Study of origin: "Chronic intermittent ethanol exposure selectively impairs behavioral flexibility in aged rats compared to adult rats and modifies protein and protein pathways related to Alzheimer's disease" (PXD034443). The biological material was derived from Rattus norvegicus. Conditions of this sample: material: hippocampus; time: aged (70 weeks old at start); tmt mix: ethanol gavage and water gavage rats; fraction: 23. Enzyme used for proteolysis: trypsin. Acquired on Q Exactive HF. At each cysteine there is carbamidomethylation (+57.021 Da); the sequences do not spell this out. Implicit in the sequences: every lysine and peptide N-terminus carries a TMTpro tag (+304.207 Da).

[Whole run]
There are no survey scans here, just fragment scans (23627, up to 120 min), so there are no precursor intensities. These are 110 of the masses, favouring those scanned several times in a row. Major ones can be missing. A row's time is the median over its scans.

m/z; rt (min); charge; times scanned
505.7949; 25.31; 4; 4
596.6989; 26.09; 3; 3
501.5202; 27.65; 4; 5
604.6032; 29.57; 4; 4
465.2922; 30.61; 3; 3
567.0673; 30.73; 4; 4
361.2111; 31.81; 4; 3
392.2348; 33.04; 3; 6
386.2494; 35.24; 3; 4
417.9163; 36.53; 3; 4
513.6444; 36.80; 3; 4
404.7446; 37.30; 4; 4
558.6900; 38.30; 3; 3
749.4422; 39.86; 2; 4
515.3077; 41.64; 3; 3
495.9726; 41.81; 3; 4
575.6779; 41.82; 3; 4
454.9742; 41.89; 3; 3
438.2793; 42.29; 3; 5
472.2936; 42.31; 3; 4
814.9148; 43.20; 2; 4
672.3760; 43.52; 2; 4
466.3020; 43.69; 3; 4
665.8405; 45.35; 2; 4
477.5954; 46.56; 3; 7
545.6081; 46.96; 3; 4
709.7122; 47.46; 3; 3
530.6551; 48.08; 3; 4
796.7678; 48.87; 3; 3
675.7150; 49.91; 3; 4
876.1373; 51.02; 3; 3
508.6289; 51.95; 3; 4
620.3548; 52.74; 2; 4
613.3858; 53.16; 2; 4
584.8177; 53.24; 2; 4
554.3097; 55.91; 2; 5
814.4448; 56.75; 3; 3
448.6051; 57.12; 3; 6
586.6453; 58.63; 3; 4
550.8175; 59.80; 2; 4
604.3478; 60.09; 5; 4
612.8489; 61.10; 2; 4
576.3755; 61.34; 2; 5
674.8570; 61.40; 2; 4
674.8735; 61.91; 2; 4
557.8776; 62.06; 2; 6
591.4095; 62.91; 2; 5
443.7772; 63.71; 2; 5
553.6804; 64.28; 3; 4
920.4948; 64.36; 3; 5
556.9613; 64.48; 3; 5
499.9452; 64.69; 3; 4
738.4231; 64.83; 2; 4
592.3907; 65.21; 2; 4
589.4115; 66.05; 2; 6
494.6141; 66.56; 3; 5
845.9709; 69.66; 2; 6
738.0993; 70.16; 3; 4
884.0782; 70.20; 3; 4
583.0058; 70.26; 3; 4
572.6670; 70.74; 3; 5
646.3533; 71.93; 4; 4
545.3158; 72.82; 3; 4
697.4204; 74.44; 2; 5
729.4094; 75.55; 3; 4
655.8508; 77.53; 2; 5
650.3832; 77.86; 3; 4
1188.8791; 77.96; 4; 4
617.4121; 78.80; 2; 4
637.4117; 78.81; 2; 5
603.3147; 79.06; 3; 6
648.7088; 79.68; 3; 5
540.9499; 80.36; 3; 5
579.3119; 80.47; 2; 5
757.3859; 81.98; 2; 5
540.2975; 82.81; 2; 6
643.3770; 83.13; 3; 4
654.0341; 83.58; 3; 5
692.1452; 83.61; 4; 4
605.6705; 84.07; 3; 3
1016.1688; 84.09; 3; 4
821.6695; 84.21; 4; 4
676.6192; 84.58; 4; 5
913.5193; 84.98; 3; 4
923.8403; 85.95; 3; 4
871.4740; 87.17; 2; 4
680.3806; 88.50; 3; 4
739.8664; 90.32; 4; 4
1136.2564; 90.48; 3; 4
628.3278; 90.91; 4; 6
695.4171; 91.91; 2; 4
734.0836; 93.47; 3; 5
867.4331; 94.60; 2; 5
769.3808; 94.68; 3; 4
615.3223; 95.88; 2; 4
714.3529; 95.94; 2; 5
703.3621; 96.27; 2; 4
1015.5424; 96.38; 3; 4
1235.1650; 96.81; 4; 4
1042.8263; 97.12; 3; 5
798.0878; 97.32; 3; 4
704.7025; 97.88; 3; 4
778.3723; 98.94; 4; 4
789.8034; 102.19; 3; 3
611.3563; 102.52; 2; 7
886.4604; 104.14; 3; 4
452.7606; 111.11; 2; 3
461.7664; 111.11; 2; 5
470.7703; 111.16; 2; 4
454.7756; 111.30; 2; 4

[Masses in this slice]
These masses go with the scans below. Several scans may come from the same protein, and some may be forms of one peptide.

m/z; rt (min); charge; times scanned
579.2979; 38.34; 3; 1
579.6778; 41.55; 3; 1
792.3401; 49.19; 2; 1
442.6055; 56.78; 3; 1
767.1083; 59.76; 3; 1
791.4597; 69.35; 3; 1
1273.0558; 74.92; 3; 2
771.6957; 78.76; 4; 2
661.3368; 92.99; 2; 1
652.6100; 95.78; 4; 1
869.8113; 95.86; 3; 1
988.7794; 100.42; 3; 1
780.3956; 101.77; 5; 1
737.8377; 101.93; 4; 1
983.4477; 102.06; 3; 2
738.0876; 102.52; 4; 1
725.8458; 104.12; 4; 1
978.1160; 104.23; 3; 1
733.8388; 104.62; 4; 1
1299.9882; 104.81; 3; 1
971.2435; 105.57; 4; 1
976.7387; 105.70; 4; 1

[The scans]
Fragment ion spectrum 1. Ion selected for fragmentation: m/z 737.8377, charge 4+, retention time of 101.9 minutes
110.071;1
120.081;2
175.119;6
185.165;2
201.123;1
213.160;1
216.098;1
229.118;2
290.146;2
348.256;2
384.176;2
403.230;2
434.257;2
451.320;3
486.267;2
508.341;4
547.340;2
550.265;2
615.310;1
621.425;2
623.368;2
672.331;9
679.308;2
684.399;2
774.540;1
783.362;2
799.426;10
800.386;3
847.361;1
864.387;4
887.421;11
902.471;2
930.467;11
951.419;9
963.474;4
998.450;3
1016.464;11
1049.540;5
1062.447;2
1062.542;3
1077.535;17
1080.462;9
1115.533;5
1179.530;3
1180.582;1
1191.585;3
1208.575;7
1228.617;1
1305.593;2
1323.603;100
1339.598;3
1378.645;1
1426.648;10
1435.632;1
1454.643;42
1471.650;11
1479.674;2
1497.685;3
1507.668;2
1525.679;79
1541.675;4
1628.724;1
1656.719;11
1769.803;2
Interpretation: ELHDMFMDMAMLVESQGEM[Oxidation]IDR
ID confidence: very strong
Peaks accounted for:
y1	175.12
y2	290.15
y3	403.23
y4	550.27
y5	679.31
y7	864.39
y8	951.42
y9	1080.46
y10	1179.53
b1	434.26
b2	547.34
b3	684.40
b4	799.43
b5	930.47
b6	1077.54
b7	1208.58
b8	1323.60
b9	1454.64
b10	1525.68
b11	1656.72
b12	1769.80
y4-CH4SO	486.27
y5-CH4SO	615.31
y6-CH4SO	672.33
y7-CH4SO	800.39
y7-NH3	847.36
y8-CH4SO	887.42
y9-CH4SO	1016.46
y9-H2O	1062.45
y10-CH4SO	1115.53
y11-CH4SO	1228.62
b8-H2O	1305.59
b10-H2O	1507.67
a5	902.47
a6	1049.54
a7	1180.58
a9	1426.65
a10	1497.69
a11	1628.72
LV-CO internal	185.17
VE-CO internal	201.12
LV internal	213.16
SQ internal	216.10
VE internal	229.12
H immonium	110.07
F immonium	120.08

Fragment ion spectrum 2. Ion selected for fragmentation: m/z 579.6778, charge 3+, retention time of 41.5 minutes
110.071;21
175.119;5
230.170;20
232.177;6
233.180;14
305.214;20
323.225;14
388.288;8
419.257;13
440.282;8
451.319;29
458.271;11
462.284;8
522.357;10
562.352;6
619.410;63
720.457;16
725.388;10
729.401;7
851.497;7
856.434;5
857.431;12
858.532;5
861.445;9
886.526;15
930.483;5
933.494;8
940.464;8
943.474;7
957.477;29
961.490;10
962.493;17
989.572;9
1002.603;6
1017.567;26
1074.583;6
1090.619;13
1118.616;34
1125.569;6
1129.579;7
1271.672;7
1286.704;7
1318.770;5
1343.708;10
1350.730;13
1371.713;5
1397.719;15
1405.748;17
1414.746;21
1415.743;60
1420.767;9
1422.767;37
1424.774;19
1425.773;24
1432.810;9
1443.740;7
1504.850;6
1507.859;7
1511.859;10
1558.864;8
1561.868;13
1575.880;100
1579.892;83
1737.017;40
Interpretation: none found

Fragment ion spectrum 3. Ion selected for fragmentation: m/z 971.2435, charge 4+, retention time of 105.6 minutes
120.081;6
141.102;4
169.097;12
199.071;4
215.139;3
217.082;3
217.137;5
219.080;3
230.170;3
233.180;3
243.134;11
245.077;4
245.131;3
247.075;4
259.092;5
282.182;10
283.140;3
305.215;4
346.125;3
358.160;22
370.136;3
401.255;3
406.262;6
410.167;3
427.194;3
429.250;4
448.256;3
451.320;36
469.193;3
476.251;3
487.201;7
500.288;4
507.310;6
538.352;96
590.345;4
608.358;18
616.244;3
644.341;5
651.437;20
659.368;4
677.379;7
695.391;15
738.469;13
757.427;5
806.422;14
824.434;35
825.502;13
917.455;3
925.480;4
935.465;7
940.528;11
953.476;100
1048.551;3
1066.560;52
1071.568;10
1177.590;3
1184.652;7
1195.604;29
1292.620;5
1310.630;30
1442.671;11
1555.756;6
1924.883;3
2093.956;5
Interpretation: TTTSEELEDMLESGNPAIFASGIIMDSSISK
ID confidence: very strong
Peaks accounted for:
y1	451.32
y2	538.35
y3	651.44
y4	738.47
y5	825.50
y6	940.53
y7	1071.57
y8	1184.65
b1	406.26
b2	507.31
b3	608.36
b4	695.39
b5	824.43
b6	953.48
b7	1066.56
b8	1195.60
b9	1310.63
b3-H2O	590.35
b4-H2O	677.38
b5-H2O	806.42
b6-H2O	935.47
b7-H2O	1048.55
b8-H2O	1177.59
b9-H2O	1292.62
b15-NH3	1924.88
a6	925.48
PA-CO internal	141.10
PA internal	169.10
SE-H2O internal	199.07
EL-CO internal	215.14
SE internal	217.08
ML-CO internal	217.14
DM-CO internal	219.08
EL internal	243.13
ED internal	245.08
ML internal	245.13
DM internal	247.08
EE internal	259.09
PAI internal	282.18
NPA internal	283.14
SEE internal	346.13
LED internal	358.16
PAIF internal	429.25
ELED internal	487.20
PAIFA internal	500.29
F immonium	120.08
whole tag	305.22

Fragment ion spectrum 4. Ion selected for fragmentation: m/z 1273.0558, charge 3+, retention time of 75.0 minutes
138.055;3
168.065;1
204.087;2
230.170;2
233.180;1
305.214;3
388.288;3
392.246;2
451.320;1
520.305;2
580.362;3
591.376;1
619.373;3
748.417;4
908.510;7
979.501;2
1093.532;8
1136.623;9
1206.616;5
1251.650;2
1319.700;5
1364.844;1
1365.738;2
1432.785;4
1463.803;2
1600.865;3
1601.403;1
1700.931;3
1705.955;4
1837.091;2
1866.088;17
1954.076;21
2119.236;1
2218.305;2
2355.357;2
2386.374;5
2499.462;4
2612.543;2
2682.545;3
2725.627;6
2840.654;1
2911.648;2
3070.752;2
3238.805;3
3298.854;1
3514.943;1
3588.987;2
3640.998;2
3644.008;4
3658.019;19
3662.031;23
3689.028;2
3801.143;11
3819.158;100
Interpretation: SQVETEDLILKPGVVHVIDIDRGDEK
ID confidence: very strong
Peaks accounted for:
y1	451.32
y2	580.36
y5	908.51
y7	1136.62
y8	1251.65
y10	1463.80
y11	1600.87
b1	392.25
b2	520.31
b3	619.37
b4	748.42
b7	1093.53
b8	1206.62
b9	1319.70
b10	1432.79
a3	591.38
whole tag	305.21

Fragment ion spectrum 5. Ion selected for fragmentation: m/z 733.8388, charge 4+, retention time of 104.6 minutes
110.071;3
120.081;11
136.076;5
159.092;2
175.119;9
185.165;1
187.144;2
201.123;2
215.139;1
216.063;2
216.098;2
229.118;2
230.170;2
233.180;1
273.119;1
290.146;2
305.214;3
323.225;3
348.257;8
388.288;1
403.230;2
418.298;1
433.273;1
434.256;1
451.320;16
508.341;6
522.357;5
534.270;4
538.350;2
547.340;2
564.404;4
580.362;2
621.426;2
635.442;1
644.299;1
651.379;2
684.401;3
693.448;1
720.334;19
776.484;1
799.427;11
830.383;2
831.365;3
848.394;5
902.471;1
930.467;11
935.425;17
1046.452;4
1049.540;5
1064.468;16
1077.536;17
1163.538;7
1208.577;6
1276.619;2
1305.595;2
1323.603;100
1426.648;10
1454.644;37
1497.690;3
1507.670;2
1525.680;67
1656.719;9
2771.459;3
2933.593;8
Against scan 1, the neutral mass is about 16.00 Da lighter. Recurring here: that scan's b7, b8, b9, b10, b11, y1, y2 and y3. Shifted by that mass: scan 1's y4 to 534.27, y7 to 848.39, y8 to 935.43, y9 to 1064.47, y10 to 1163.54.
Interpretation: ELHDMFMDMAMLVESQGEMIDR
ID confidence: very strong
Peaks accounted for:
y1	175.12
y2	290.15
y3	403.23
y4	534.27
y6	720.33
y7	848.39
y8	935.43
y9	1064.47
y10	1163.54
y11	1276.62
b1	434.26
b2	547.34
b3	684.40
b4	799.43
b5	930.47
b6	1077.54
b7	1208.58
b8	1323.60
b9	1454.64
b10	1525.68
b11	1656.72
y2-NH3	273.12
y7-H2O	830.38
y7-NH3	831.37
y9-H2O	1046.45
b8-H2O	1305.60
b10-H2O	1507.67
a5	902.47
a6	1049.54
a9	1426.65
a10	1497.69
VE-CO internal	201.12
SQ internal	216.10
VE internal	229.12
H immonium	110.07
F immonium	120.08
whole tag	305.21

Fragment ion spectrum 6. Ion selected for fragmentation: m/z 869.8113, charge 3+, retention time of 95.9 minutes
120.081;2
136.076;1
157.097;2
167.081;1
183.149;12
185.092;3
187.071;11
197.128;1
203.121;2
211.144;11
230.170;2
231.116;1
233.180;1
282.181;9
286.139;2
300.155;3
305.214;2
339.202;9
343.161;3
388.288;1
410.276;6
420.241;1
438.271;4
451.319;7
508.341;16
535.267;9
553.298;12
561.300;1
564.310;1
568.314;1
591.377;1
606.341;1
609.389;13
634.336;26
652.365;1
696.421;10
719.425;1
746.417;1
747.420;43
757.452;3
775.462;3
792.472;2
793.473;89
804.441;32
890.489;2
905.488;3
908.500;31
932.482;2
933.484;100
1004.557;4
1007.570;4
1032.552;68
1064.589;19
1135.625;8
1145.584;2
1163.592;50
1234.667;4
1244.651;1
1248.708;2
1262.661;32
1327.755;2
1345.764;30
Interpretation: DDVIGEVMVPLAGVDPSTGK
ID confidence: very strong
Peaks accounted for:
y1	451.32
y2	508.34
y3	609.39
y4	696.42
y5	793.47
y6	908.50
y7	1007.57
y8	1064.59
y9	1135.63
y9²⁺	568.31
y10	1248.71
y11	1345.76
b1	420.24
b2	535.27
b3	634.34
b4	747.42
b5	804.44
b6	933.48
b7	1032.55
b8	1163.59
b9	1262.66
y3-H2O	591.38
y5-H2O	775.46
y6-H2O	890.49
y11-H2O	1327.76
b8-H2O	1145.58
b9-H2O	1244.65
a3	606.34
a4	719.43
a6	905.49
a7	1004.56
a9	1234.67
GV internal	157.10
PS-H2O internal	167.08
PL-CO internal	183.15
PS internal	185.09
GE internal	187.07
VP internal	197.13
VM-CO internal	203.12
PL internal	211.14
VM internal	231.12
PLA internal	282.18
GEV internal	286.14
IGE internal	300.16
PLAG internal	339.20
AGVD internal	343.16
PLAGV internal	438.27
PLAGVD internal	553.30
whole tag	305.21

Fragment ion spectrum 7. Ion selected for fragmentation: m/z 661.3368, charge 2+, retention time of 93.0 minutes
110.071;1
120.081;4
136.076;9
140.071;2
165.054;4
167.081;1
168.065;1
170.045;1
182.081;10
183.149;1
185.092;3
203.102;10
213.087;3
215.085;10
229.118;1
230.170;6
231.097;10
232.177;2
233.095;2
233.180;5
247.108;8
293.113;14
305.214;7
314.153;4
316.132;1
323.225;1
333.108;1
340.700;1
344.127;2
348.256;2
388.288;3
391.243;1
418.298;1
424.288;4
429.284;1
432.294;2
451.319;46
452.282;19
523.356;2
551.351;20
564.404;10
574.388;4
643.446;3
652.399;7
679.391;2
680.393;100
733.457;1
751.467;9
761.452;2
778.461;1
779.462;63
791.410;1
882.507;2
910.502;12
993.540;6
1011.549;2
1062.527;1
Interpretation: FVEVMTEY
ID confidence: very strong
Peaks accounted for:
y1	182.08
b1	452.28
b2	551.35
b3	680.39
b4	779.46
b5	910.50
b6	1011.55
y2-H2O	293.11
b4-H2O	761.45
b6-H2O	993.54
a1	424.29
a2	523.36
a3	652.40
a4	751.47
a5	882.51
TE-CO internal	203.10
TE-H2O internal	213.09
MT-H2O internal	215.09
VE internal	229.12
TE internal	231.10
MT internal	233.10
F immonium	120.08
Y immonium	136.08
whole tag	305.21

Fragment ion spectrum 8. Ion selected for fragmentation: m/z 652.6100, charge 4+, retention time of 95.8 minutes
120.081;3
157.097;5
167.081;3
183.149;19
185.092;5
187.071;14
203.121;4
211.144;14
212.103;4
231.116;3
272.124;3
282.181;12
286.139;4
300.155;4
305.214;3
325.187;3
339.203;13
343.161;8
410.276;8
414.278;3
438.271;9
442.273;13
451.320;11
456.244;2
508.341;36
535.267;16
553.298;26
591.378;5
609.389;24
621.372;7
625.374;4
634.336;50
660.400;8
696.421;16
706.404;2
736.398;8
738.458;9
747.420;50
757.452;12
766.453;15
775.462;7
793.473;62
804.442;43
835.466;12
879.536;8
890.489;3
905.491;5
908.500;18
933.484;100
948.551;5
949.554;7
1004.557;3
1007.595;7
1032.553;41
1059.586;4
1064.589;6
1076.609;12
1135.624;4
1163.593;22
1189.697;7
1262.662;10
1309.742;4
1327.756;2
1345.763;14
Same neutral mass as scan 6, in a different charge state and at about the same time. Recurring here: that scan's y2, y3, y4, y5, y6, y8, y9 and y11.
Interpretation: DDVIGEVMVPLAGVDPSTGK
ID confidence: very strong
Peaks accounted for:
y1	451.32
y2	508.34
y3	609.39
y4	696.42
y5	793.47
y6	908.50
y8	1064.59
y9	1135.62
y11	1345.76
b2	535.27
b3	634.34
b4	747.42
b5	804.44
b6	933.48
b7	1032.55
b8	1163.59
b9	1262.66
y3-H2O	591.38
y5-H2O	775.46
y6-H2O	890.49
y11-H2O	1327.76
a6	905.49
a7	1004.56
GV internal	157.10
PS-H2O internal	167.08
PL-CO internal	183.15
PS internal	185.09
GE internal	187.07
VM-CO internal	203.12
PL internal	211.14
VM internal	231.12
GVD internal	272.12
PLA internal	282.18
GEV internal	286.14
IGE internal	300.16
PLAG internal	339.20
AGVD internal	343.16
PLAGV internal	438.27
PLAGVD internal	553.30
whole tag	305.21

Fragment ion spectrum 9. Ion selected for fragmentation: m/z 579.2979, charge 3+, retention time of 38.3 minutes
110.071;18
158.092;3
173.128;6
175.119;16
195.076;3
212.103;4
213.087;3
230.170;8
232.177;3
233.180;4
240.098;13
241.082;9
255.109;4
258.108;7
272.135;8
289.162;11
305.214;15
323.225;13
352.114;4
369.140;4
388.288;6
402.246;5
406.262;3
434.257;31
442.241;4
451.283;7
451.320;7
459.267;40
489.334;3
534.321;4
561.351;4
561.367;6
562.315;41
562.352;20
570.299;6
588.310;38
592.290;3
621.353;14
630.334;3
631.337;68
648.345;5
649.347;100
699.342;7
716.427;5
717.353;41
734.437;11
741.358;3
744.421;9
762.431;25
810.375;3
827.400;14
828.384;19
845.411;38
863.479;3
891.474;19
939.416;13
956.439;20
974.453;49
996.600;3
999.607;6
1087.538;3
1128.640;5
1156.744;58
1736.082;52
Interpretation: EQSIEQEEGLNR
ID confidence: very strong
Peaks accounted for:
y1	175.12
y2	289.16
y3	402.25
y4	459.27
y5	588.31
y6	717.35
y7	845.41
y8	974.45
y9	1087.54
b1	434.26
b2	562.32
b3	649.35
b4	762.43
b5	891.47
y1-NH3	158.09
y2-NH3	272.14
y4-NH3	442.24
y5-H2O	570.30
y6-H2O	699.34
y7-H2O	827.40
y7-NH3	828.38
y8-H2O	956.44
b3-H2O	631.34
b4-H2O	744.42
a1	406.26
a2	534.32
a3	621.35
a4	734.44
a5	863.48
EQ-H2O internal	240.10
EQ internal	258.11
whole tag	305.21

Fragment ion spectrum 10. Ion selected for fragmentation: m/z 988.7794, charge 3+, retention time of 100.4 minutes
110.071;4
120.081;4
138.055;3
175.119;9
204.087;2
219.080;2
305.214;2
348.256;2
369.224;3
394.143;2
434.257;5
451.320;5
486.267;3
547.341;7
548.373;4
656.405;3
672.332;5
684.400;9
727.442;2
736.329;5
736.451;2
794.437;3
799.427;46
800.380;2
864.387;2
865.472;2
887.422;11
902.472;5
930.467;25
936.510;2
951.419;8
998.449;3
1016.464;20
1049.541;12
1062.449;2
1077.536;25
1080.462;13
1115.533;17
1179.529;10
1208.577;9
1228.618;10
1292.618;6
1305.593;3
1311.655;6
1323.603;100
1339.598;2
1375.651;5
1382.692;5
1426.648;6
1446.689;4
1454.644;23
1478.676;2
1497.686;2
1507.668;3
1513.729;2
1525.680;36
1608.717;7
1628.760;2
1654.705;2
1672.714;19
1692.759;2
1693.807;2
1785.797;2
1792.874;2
Compared with scan 1, the neutral mass is about 15.99 Da heavier. The peaks in common include that scan's b8, b9, b10, y1, y7, y8, y9 and y10. Shifted by that mass: scan 1's b11 to 1672.71, b12 to 1785.80.
Interpretation: ELHDMFMDMAM[Oxidation]LVESQGEM[Oxidation]IDR
ID confidence: very strong
Peaks accounted for:
y1	175.12
y6	736.33
y7	864.39
y8	951.42
y9	1080.46
y10	1179.53
y11	1292.62
b1	434.26
b2	547.34
b3	684.40
b4	799.43
b5	930.47
b6	1077.54
b7	1208.58
b8	1323.60
b9	1454.64
b10	1525.68
b11	1672.71
b12	1785.80
y4-CH4SO	486.27
y6-CH4SO	672.33
y8-CH4SO	887.42
y9-CH4SO	1016.46
y9-H2O	1062.45
y10-CH4SO	1115.53
y11-CH4SO	1228.62
y12-CH4SO	1375.65
y13-CH4SO	1446.69
y15-CH4SO	1692.76
b8-H2O	1305.59
b10-H2O	1507.67
b11-CH4SO	1608.72
b11-H2O	1654.71
b14-H2O²⁺	998.45
a3	656.41
a5	902.47
a6	1049.54
a9	1426.65
a10	1497.69
AM[Oxidation] internal	219.08
DMF internal	394.14
H immonium	110.07
F immonium	120.08
whole tag	305.21

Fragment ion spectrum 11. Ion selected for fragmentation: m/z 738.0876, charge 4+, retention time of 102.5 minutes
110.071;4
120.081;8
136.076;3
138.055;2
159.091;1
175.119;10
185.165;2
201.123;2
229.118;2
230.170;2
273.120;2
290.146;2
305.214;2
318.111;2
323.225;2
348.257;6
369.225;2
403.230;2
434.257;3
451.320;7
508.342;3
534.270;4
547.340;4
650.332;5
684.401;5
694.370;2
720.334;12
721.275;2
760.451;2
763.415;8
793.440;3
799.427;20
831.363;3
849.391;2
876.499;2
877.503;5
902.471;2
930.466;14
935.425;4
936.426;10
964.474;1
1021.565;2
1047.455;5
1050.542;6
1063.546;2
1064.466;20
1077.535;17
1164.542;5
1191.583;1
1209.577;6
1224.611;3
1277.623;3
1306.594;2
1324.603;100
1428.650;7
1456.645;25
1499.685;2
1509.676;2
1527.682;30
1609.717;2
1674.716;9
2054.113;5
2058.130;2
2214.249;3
Interpretation: ELHDMFMDMAM[Oxidation]LVESQGEMIDR isolated at M+1
ID confidence: very weak
Not ruled out: ELHDMFM[Oxidation]DMAMLVESQGEMIDR isolated at M+1, very weak; ELHDMFMDM[Oxidation]AMLVESQGEMIDR isolated at M+1, very weak
Fragments explained for the leading candidate:
y1	175.12
y2	290.15
y3	403.23
y4	534.27
y6	720.33
y8	935.43
y9	1064.47
b1	434.26
b2	547.34
b3	684.40
b4	799.43
b5	930.47
b6	1077.54
y2-NH3	273.12
y7-NH3	831.36
a5	902.47
DMA internal	318.11
H immonium	110.07
F immonium	120.08
whole tag	305.21
y8 13C	936.43

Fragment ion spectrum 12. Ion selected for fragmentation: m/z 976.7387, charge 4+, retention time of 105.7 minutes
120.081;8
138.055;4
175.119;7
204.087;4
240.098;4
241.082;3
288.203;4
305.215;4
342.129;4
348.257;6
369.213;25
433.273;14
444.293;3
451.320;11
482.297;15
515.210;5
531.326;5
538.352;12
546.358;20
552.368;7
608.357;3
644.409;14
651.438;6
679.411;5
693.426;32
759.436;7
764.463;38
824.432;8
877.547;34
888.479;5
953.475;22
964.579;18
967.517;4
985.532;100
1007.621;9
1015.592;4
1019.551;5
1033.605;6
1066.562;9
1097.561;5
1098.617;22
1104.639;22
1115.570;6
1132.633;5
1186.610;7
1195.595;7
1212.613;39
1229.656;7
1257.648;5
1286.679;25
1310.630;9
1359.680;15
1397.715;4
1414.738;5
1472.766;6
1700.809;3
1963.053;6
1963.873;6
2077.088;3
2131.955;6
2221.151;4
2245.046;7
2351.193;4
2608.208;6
Interpretation: none found

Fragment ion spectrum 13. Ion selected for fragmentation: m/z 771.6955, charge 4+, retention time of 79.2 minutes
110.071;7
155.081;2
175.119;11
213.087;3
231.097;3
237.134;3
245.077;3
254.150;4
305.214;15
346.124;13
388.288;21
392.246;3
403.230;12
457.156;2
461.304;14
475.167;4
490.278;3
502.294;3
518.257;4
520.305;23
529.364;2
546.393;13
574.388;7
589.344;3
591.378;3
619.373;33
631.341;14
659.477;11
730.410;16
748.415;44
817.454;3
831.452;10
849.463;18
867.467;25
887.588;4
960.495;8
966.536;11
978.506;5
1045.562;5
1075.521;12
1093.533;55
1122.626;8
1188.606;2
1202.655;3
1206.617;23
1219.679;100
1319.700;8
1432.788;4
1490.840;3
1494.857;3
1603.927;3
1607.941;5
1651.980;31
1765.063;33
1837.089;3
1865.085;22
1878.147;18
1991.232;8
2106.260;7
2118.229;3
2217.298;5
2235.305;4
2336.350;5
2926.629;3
Relative to scan 4, the neutral mass is about 733.39 Da lighter. Recurring here: that scan's b1, b2, b3, b4, b7, b8, b9 and b10. Moved by the same mass: scan 4's y5 to 175.12 (y1 here), y7 to 403.23 (y3 here), y8 to 518.26 (y4 here), y10 to 730.41 (y6 here), y11 to 867.47 (y7 here).
Interpretation: SQVETEDLILKPGVVHVIDIDR
ID confidence: very strong
Peaks accounted for:
y1	175.12
y3	403.23
y4	518.26
y5	631.34
y6	730.41
y7	867.47
y8	966.54
y10	1122.63
y11	1219.68
y12	1651.98
y13	1765.06
y14	1878.15
y15	1991.23
y16	2106.26
y17	2235.31
y18	2336.35
b1	392.25
b2	520.31
b3	619.37
b4	748.42
b5	849.46
b6	978.51
b7	1093.53
b8	1206.62
b9	1319.70
b10	1432.79
b11	1865.09
b14	2118.23
b15	2217.30
y11-NH3	1202.66
b2-H2O	502.29
b5-H2O	831.45
b6-H2O	960.50
b7-H2O	1075.52
b8-H2O	1188.61
a3	591.38
a11	1837.09
PG internal	155.08
ET-H2O internal	213.09
ET internal	231.10
VH internal	237.13
ED internal	245.08
PGV internal	254.15
TED internal	346.12
ETED internal	475.17
PGVVH internal	490.28
LK internal	546.39
PGVVHV internal	589.34
ILK internal	659.48
H immonium	110.07
whole tag	305.21

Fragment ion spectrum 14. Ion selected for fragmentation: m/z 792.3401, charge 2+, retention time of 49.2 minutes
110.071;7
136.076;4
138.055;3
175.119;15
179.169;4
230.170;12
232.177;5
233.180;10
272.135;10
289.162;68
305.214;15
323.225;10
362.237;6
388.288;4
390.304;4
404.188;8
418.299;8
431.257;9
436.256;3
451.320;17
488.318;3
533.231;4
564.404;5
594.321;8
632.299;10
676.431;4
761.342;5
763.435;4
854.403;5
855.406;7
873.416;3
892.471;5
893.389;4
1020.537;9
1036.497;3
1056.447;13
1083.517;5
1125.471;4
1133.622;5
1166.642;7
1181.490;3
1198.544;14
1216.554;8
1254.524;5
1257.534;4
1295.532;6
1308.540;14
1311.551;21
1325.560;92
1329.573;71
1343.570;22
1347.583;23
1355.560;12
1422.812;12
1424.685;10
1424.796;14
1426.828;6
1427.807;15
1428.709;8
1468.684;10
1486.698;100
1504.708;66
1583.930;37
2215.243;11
Interpretation: GS[Phospho]YMEVEDNR
ID confidence: very strong
Peaks accounted for:
y1	175.12
y2	289.16
y3	404.19
y4	533.23
y5	632.30
y6	761.34
b1	362.24
y2-NH3	272.14
b2-H3PO4	431.26
b3-H3PO4	594.32
b5-H3PO4	854.40
Y immonium	136.08
whole tag	305.21

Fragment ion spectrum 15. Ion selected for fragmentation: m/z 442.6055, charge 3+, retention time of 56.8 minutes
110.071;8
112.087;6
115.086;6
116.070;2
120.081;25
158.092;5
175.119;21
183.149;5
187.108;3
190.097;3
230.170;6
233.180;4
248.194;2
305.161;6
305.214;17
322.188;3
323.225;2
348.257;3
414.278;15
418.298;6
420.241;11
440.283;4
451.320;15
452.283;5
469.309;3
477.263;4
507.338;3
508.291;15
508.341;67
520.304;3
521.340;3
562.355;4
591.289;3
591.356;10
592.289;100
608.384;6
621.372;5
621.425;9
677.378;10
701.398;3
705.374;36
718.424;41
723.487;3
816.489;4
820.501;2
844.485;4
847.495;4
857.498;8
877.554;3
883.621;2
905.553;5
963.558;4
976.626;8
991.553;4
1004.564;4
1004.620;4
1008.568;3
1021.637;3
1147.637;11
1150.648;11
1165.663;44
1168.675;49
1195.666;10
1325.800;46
Interpretation: FRPISVFR
ID confidence: very strong
Peaks accounted for:
y1	175.12
y2	322.19
y4	508.29
y5	621.37
y6	718.42
b1	452.28
b2	608.38
b5	905.55
b6	1004.62
y1-NH3	158.09
y2-NH3	305.16
y6-NH3	701.40
y7-NH3	857.50
b2-NH3	591.36
a5	877.55
a6	976.63
parent	1325.80
R-NH3 immonium	112.09
F immonium	120.08
whole tag	305.21

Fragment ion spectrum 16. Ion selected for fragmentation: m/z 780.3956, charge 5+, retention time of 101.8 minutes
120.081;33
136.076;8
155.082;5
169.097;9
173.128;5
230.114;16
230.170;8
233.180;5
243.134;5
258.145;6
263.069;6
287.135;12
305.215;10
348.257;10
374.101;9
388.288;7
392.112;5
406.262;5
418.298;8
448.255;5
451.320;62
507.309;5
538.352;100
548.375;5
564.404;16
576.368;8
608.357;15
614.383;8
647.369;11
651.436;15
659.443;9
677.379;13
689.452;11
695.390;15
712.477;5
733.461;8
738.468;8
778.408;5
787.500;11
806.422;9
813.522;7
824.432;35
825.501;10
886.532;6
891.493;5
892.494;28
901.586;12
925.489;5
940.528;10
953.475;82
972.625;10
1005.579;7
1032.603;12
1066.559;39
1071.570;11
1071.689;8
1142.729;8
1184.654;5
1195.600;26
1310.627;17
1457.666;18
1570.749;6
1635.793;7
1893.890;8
Relative to scan 3, this peptide measures about 16.00 Da heavier. Shared peaks include that scan's y1, y2, y3, y4, y5, y6, y7 and y8.
Interpretation: TTTSEELEDM[Oxidation]LESGNPAIFASGIIMDSSISK
ID confidence: very strong
Peaks accounted for:
y1	451.32
y2	538.35
y3	651.44
y4	738.47
y5	825.50
y6	940.53
y7	1071.57
y8	1184.65
b1	406.26
b2	507.31
b3	608.36
b4	695.39
b5	824.43
b6	953.48
b7	1066.56
b8	1195.60
b9	1310.63
b10	1457.67
b11	1570.75
b4-H2O	677.38
b5-H2O	806.42
b12-CH4SO	1635.79
b15-CH4SO	1893.89
PA internal	169.10
EL internal	243.13
SGI internal	258.15
DM[Oxidation] internal	263.07
EDM[Oxidation]-H2O internal	374.10
EDM[Oxidation] internal	392.11
F immonium	120.08
whole tag	305.22

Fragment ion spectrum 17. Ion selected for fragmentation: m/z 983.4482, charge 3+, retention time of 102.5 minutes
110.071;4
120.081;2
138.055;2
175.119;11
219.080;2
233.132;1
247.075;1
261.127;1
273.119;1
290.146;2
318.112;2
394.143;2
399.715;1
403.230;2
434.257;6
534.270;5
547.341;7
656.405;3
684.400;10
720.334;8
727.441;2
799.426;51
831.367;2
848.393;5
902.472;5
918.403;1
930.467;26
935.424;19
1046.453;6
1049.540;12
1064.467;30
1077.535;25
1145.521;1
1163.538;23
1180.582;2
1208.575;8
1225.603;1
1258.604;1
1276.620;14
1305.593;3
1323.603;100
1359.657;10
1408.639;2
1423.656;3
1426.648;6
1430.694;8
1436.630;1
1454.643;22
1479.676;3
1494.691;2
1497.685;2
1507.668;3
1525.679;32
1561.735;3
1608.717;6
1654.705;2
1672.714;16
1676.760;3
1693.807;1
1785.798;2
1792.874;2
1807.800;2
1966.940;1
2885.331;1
Same neutral mass as scan 1, at another charge. A modification may sit on another residue here, which would move the fragments between the two sites. Recurring here: scan 1's b6, b7, b8, b9, b10, y1, y2 and y3.
Interpretation: ELHDMFMDMAM[Oxidation]LVESQGEMIDR
ID confidence: very strong
Peaks accounted for:
y1	175.12
y2	290.15
y3	403.23
y4	534.27
y6	720.33
y7	848.39
y8	935.42
y9	1064.47
y10	1163.54
y11	1276.62
y12	1423.66
y13	1494.69
b1	434.26
b2	547.34
b3	684.40
b4	799.43
b5	930.47
b6	1077.54
b7	1208.58
b8	1323.60
b9	1454.64
b10	1525.68
b11	1672.71
b12	1785.80
y2-NH3	273.12
y7-NH3	831.37
y8-NH3	918.40
y9-H2O	1046.45
y10-H2O	1145.52
y11-H2O	1258.60
y12-CH4SO	1359.66
y13-CH4SO	1430.69
y14-CH4SO	1561.74
y14-NH3	1608.72
y15-CH4SO	1676.76
y16-CH4SO	1807.80
b8-H2O	1305.59
b9-H2O	1436.63
b10-H2O	1507.67
b11-H2O	1654.71
a3	656.41
a5	902.47
a6	1049.54
a7	1180.58
a9	1426.65
a10	1497.69
AM[Oxidation] internal	219.08
M[Oxidation]L-CO internal	233.13
DM internal	247.08
M[Oxidation]L internal	261.13
DMA internal	318.11
DMF internal	394.14
H immonium	110.07
F immonium	120.08

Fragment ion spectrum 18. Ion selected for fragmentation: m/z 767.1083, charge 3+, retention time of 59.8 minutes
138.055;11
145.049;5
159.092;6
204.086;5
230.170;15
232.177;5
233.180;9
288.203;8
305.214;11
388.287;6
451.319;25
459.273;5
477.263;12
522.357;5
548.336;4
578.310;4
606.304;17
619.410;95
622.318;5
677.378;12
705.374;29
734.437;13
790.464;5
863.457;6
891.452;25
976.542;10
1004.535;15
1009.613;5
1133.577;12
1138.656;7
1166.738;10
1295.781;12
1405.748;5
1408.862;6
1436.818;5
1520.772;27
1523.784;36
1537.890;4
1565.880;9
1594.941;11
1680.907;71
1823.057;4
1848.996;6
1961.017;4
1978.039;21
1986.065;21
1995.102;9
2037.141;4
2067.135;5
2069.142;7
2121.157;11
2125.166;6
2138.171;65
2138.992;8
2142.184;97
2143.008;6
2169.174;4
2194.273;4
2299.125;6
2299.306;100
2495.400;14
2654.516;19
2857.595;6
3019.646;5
Interpretation: GDEVWIEKDPAK
ID confidence: very strong
Peaks accounted for:
y1	451.32
y2	522.36
y3	619.41
y4	734.44
y5	1166.74
y6	1295.78
y7	1408.86
y8	1594.94
y10	1823.06
b2	477.26
b3	606.30
b4	705.37
b5	891.45
b6	1004.54
b7	1133.58
b8	1565.88
b9	1680.91
b11	1849.00
a3	578.31
a4	677.38
a5	863.46
a6	976.54
a8	1537.89
parent	2299.31
IEKD internal	790.46
W immonium	159.09
whole tag	305.21

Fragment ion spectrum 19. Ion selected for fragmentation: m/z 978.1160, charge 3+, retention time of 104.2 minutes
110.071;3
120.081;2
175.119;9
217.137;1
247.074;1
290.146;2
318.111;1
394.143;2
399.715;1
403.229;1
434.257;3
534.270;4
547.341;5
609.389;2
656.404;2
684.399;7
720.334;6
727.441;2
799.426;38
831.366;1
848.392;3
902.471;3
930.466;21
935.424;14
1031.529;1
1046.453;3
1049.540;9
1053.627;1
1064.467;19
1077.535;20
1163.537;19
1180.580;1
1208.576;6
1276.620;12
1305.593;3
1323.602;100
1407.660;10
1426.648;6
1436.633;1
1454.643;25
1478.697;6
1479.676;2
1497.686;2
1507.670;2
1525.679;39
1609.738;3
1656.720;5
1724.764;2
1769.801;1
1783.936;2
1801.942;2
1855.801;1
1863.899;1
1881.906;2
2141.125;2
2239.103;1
Same neutral mass as scan 5, in a different charge state and at about the same time. Shared peaks include that scan's y3, y4, y6, y7, y8, y9, y10 and y11.
Interpretation: ELHDMFMDMAMLVESQGEMIDR
ID confidence: very strong
Peaks accounted for:
y1	175.12
y2	290.15
y3	403.23
y4	534.27
y6	720.33
y7	848.39
y8	935.42
y9	1064.47
y10	1163.54
y11	1276.62
y12	1407.66
y13	1478.70
y14	1609.74
y15	1724.76
y16	1855.80
b1	434.26
b2	547.34
b3	684.40
b4	799.43
b5	930.47
b6	1077.54
b7	1208.58
b8	1323.60
b9	1454.64
b10	1525.68
b11	1656.72
b12	1769.80
y7-NH3	831.37
y9-H2O	1046.45
b8-H2O	1305.59
b9-H2O	1436.63
b10-H2O	1507.67
a3	656.40
a5	902.47
a6	1049.54
a7	1180.58
a9	1426.65
a10	1497.69
DM internal	247.07
DMA internal	318.11
DMF internal	394.14
H immonium	110.07
F immonium	120.08

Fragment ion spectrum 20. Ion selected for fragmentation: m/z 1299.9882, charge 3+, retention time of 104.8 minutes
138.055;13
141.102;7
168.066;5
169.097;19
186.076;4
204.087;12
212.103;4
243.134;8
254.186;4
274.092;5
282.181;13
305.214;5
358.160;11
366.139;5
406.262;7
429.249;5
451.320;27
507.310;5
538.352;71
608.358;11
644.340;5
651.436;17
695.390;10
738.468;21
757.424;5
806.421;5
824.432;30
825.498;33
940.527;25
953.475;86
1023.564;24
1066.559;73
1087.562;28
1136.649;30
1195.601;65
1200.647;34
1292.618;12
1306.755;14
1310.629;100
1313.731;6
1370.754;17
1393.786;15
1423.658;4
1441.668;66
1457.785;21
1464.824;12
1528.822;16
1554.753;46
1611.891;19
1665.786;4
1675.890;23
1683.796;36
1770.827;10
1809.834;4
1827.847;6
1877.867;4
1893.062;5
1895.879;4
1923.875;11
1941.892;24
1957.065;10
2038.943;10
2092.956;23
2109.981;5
Same neutral mass as scan 16, in a different charge state, but 3 min later. A modification may sit on another residue here, which would move the fragments between the two sites. Shared peaks include scan 16's b8, b9, y1, y2, y3, y4, y5 and y6.
Interpretation: TTTSEELEDMLESGNPAIFASGIIM[Oxidation]DSSISK
ID confidence: very strong
Peaks accounted for:
y1	451.32
y2	538.35
y3	651.44
y4	738.47
y5	825.50
y6	940.53
y7	1087.56
y8	1200.65
y9	1313.73
y10	1370.75
y11	1457.79
y12	1528.82
y13	1675.89
y16	1957.07
b1	406.26
b2	507.31
b3	608.36
b4	695.39
b5	824.43
b6	953.48
b7	1066.56
b8	1195.60
b9	1310.63
b10	1441.67
b11	1554.75
b12	1683.80
b13	1770.83
b14	1827.85
b15	1941.89
b16	2038.94
b17	2109.98
y7-CH4SO	1023.56
y8-CH4SO	1136.65
y10-CH4SO	1306.76
y11-CH4SO	1393.79
y12-CH4SO	1464.82
y13-CH4SO	1611.89
y16-CH4SO	1893.06
b5-H2O	806.42
b9-H2O	1292.62
b10-H2O	1423.66
b12-H2O	1665.79
b14-H2O	1809.83
b15-H2O	1923.88
b17-NH3	2092.96
PA-CO internal	141.10
PA internal	169.10
NP internal	212.10
EL internal	243.13
PAI internal	282.18
LED internal	358.16
PAIF internal	429.25
whole tag	305.21

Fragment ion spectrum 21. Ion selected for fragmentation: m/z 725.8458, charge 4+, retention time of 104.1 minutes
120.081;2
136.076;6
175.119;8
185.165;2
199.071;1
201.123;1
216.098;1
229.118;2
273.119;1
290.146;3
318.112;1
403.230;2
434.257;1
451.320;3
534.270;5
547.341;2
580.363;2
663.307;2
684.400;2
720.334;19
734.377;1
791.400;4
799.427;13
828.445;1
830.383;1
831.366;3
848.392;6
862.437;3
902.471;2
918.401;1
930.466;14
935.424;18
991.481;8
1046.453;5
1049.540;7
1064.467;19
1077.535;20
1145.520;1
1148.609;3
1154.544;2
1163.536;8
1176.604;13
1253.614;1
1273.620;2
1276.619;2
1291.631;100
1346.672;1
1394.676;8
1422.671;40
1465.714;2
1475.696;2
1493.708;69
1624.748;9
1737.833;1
Interpretation: ELHDMFVDMAMLVESQGEMIDR
ID confidence: very strong
Peaks accounted for:
y1	175.12
y2	290.15
y3	403.23
y4	534.27
y5	663.31
y6	720.33
y7	848.39
y8	935.42
y9	1064.47
y10	1163.54
y11	1276.62
b1	434.26
b2	547.34
b3	684.40
b4	799.43
b5	930.47
b6	1077.54
b7	1176.60
b8	1291.63
b9	1422.67
b10	1493.71
b11	1624.75
b12	1737.83
y2-NH3	273.12
y7-H2O	830.38
y7-NH3	831.37
y8-NH3	918.40
y9-H2O	1046.45
y10-H2O	1145.52
b8-H2O	1273.62
b10-H2O	1475.70
a5	902.47
a6	1049.54
a7	1148.61
a9	1394.68
a10	1465.71
VE-CO internal	201.12
SQ internal	216.10
VE internal	229.12
DMA internal	318.11
F immonium	120.08

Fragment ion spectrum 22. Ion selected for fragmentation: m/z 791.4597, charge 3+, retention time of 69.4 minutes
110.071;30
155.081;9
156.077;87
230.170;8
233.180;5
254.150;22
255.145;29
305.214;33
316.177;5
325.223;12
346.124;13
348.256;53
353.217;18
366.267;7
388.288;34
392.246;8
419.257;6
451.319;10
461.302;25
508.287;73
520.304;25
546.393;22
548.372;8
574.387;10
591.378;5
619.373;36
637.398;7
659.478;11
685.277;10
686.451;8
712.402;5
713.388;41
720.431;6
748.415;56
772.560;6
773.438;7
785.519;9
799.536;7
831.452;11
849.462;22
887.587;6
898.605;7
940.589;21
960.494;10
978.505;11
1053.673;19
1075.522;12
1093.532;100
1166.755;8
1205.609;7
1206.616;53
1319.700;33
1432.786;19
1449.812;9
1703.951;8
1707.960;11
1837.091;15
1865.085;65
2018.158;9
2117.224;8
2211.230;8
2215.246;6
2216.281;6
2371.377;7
Compared with scan 13, this peptide measures about 711.40 Da lighter. Recurring here: scan 13's b4, b5, b6, b7, b8, b9, b10 and b11. Moved by the same mass: that scan's y7 to 156.08 (y1 here), y8 to 255.15 (y2 here), y11 to 508.29 (y5 here), y12 to 940.59 (y6 here), y13 to 1053.67 (y7 here).
Interpretation: SQVETEDLILKPGVVH
ID confidence: very strong
Peaks accounted for:
y1	156.08
y2	255.15
y5	508.29
y6	940.59
y7	1053.67
y8	1166.76
b1	392.25
b2	520.30
b3	619.37
b4	748.42
b5	849.46
b6	978.51
b7	1093.53
b8	1206.62
b9	1319.70
b10	1432.79
b11	1865.09
b5-H2O	831.45
b6-H2O	960.49
b7-H2O	1075.52
a3	591.38
a11	1837.09
PG internal	155.08
PGV internal	254.15
TED internal	346.12
PGVV internal	353.22
LK internal	546.39
ILK internal	659.48
KPGV internal	686.45
LILK internal	772.56
H immonium	110.07
whole tag	305.21

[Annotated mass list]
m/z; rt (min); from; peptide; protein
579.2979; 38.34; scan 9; EQSIEQEEGLNR; Stx1b (or a close relative)
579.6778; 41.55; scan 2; unassigned; -
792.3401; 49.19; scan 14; GS[Phospho]YMEVEDNR; Aqp4
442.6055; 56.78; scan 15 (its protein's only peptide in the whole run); FRPISVFR; Dcaf1 (rests on one peptide)
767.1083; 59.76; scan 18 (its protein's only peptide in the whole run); GDEVWIEKDPAK; C1qa (rests on one peptide)
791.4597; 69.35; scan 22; SQVETEDLILKPGVVH; Aqp4
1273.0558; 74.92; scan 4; SQVETEDLILKPGVVHVIDIDRGDEK; Aqp4
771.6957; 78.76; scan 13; SQVETEDLILKPGVVHVIDIDR; Aqp4
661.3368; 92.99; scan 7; FVEVMTEY; Stx1b
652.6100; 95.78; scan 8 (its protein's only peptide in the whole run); DDVIGEVMVPLAGVDPSTGK; Syt11 (rests on one peptide)
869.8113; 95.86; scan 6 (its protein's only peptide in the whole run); DDVIGEVMVPLAGVDPSTGK; Syt11 (rests on one peptide)
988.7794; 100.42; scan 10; ELHDMFMDMAM[Oxidation]LVESQGEM[Oxidation]IDR; Stx1a
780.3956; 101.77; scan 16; TTTSEELEDM[Oxidation]LESGNPAIFASGIIMDSSISK; Stx1a
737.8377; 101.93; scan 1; ELHDMFMDMAMLVESQGEM[Oxidation]IDR; Stx1a
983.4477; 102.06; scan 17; ELHDMFMDMAM[Oxidation]LVESQGEMIDR; Stx1a
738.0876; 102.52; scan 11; ELHDMFMDMAM[Oxidation]LVESQGEMIDR isolated at M+1 (site uncertain); Stx1a
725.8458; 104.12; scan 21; ELHDMFVDMAMLVESQGEMIDR; Stx1b
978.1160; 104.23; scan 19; ELHDMFMDMAMLVESQGEMIDR; Stx1a
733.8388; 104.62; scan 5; ELHDMFMDMAMLVESQGEMIDR; Stx1a
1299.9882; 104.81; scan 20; TTTSEELEDMLESGNPAIFASGIIM[Oxidation]DSSISK; Stx1a
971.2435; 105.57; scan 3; TTTSEELEDMLESGNPAIFASGIIMDSSISK; Stx1a
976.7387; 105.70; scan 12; unassigned; -

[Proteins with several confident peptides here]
- Scans 1, 3, 5, 10, 11, 16, 17, 19 and 20: 2 peptides of Syntaxin-1A (Stx1a, P32851). These scans cover residues 159-189 and 211-232 of its 288 residues.
- Scans 4, 13, 14 and 22: 4 peptides of Aquaporin-4 (Aqp4, P47863). These scans cover residues 275-310 of its 323 residues.
- Scans 7, 9 and 21: 3 peptides of Syntaxin-1B (Stx1b, P61265). These scans cover residues 96-107, 126-133 and 210-231 of its 288 residues. 1 of the peptides could also come from a close relative.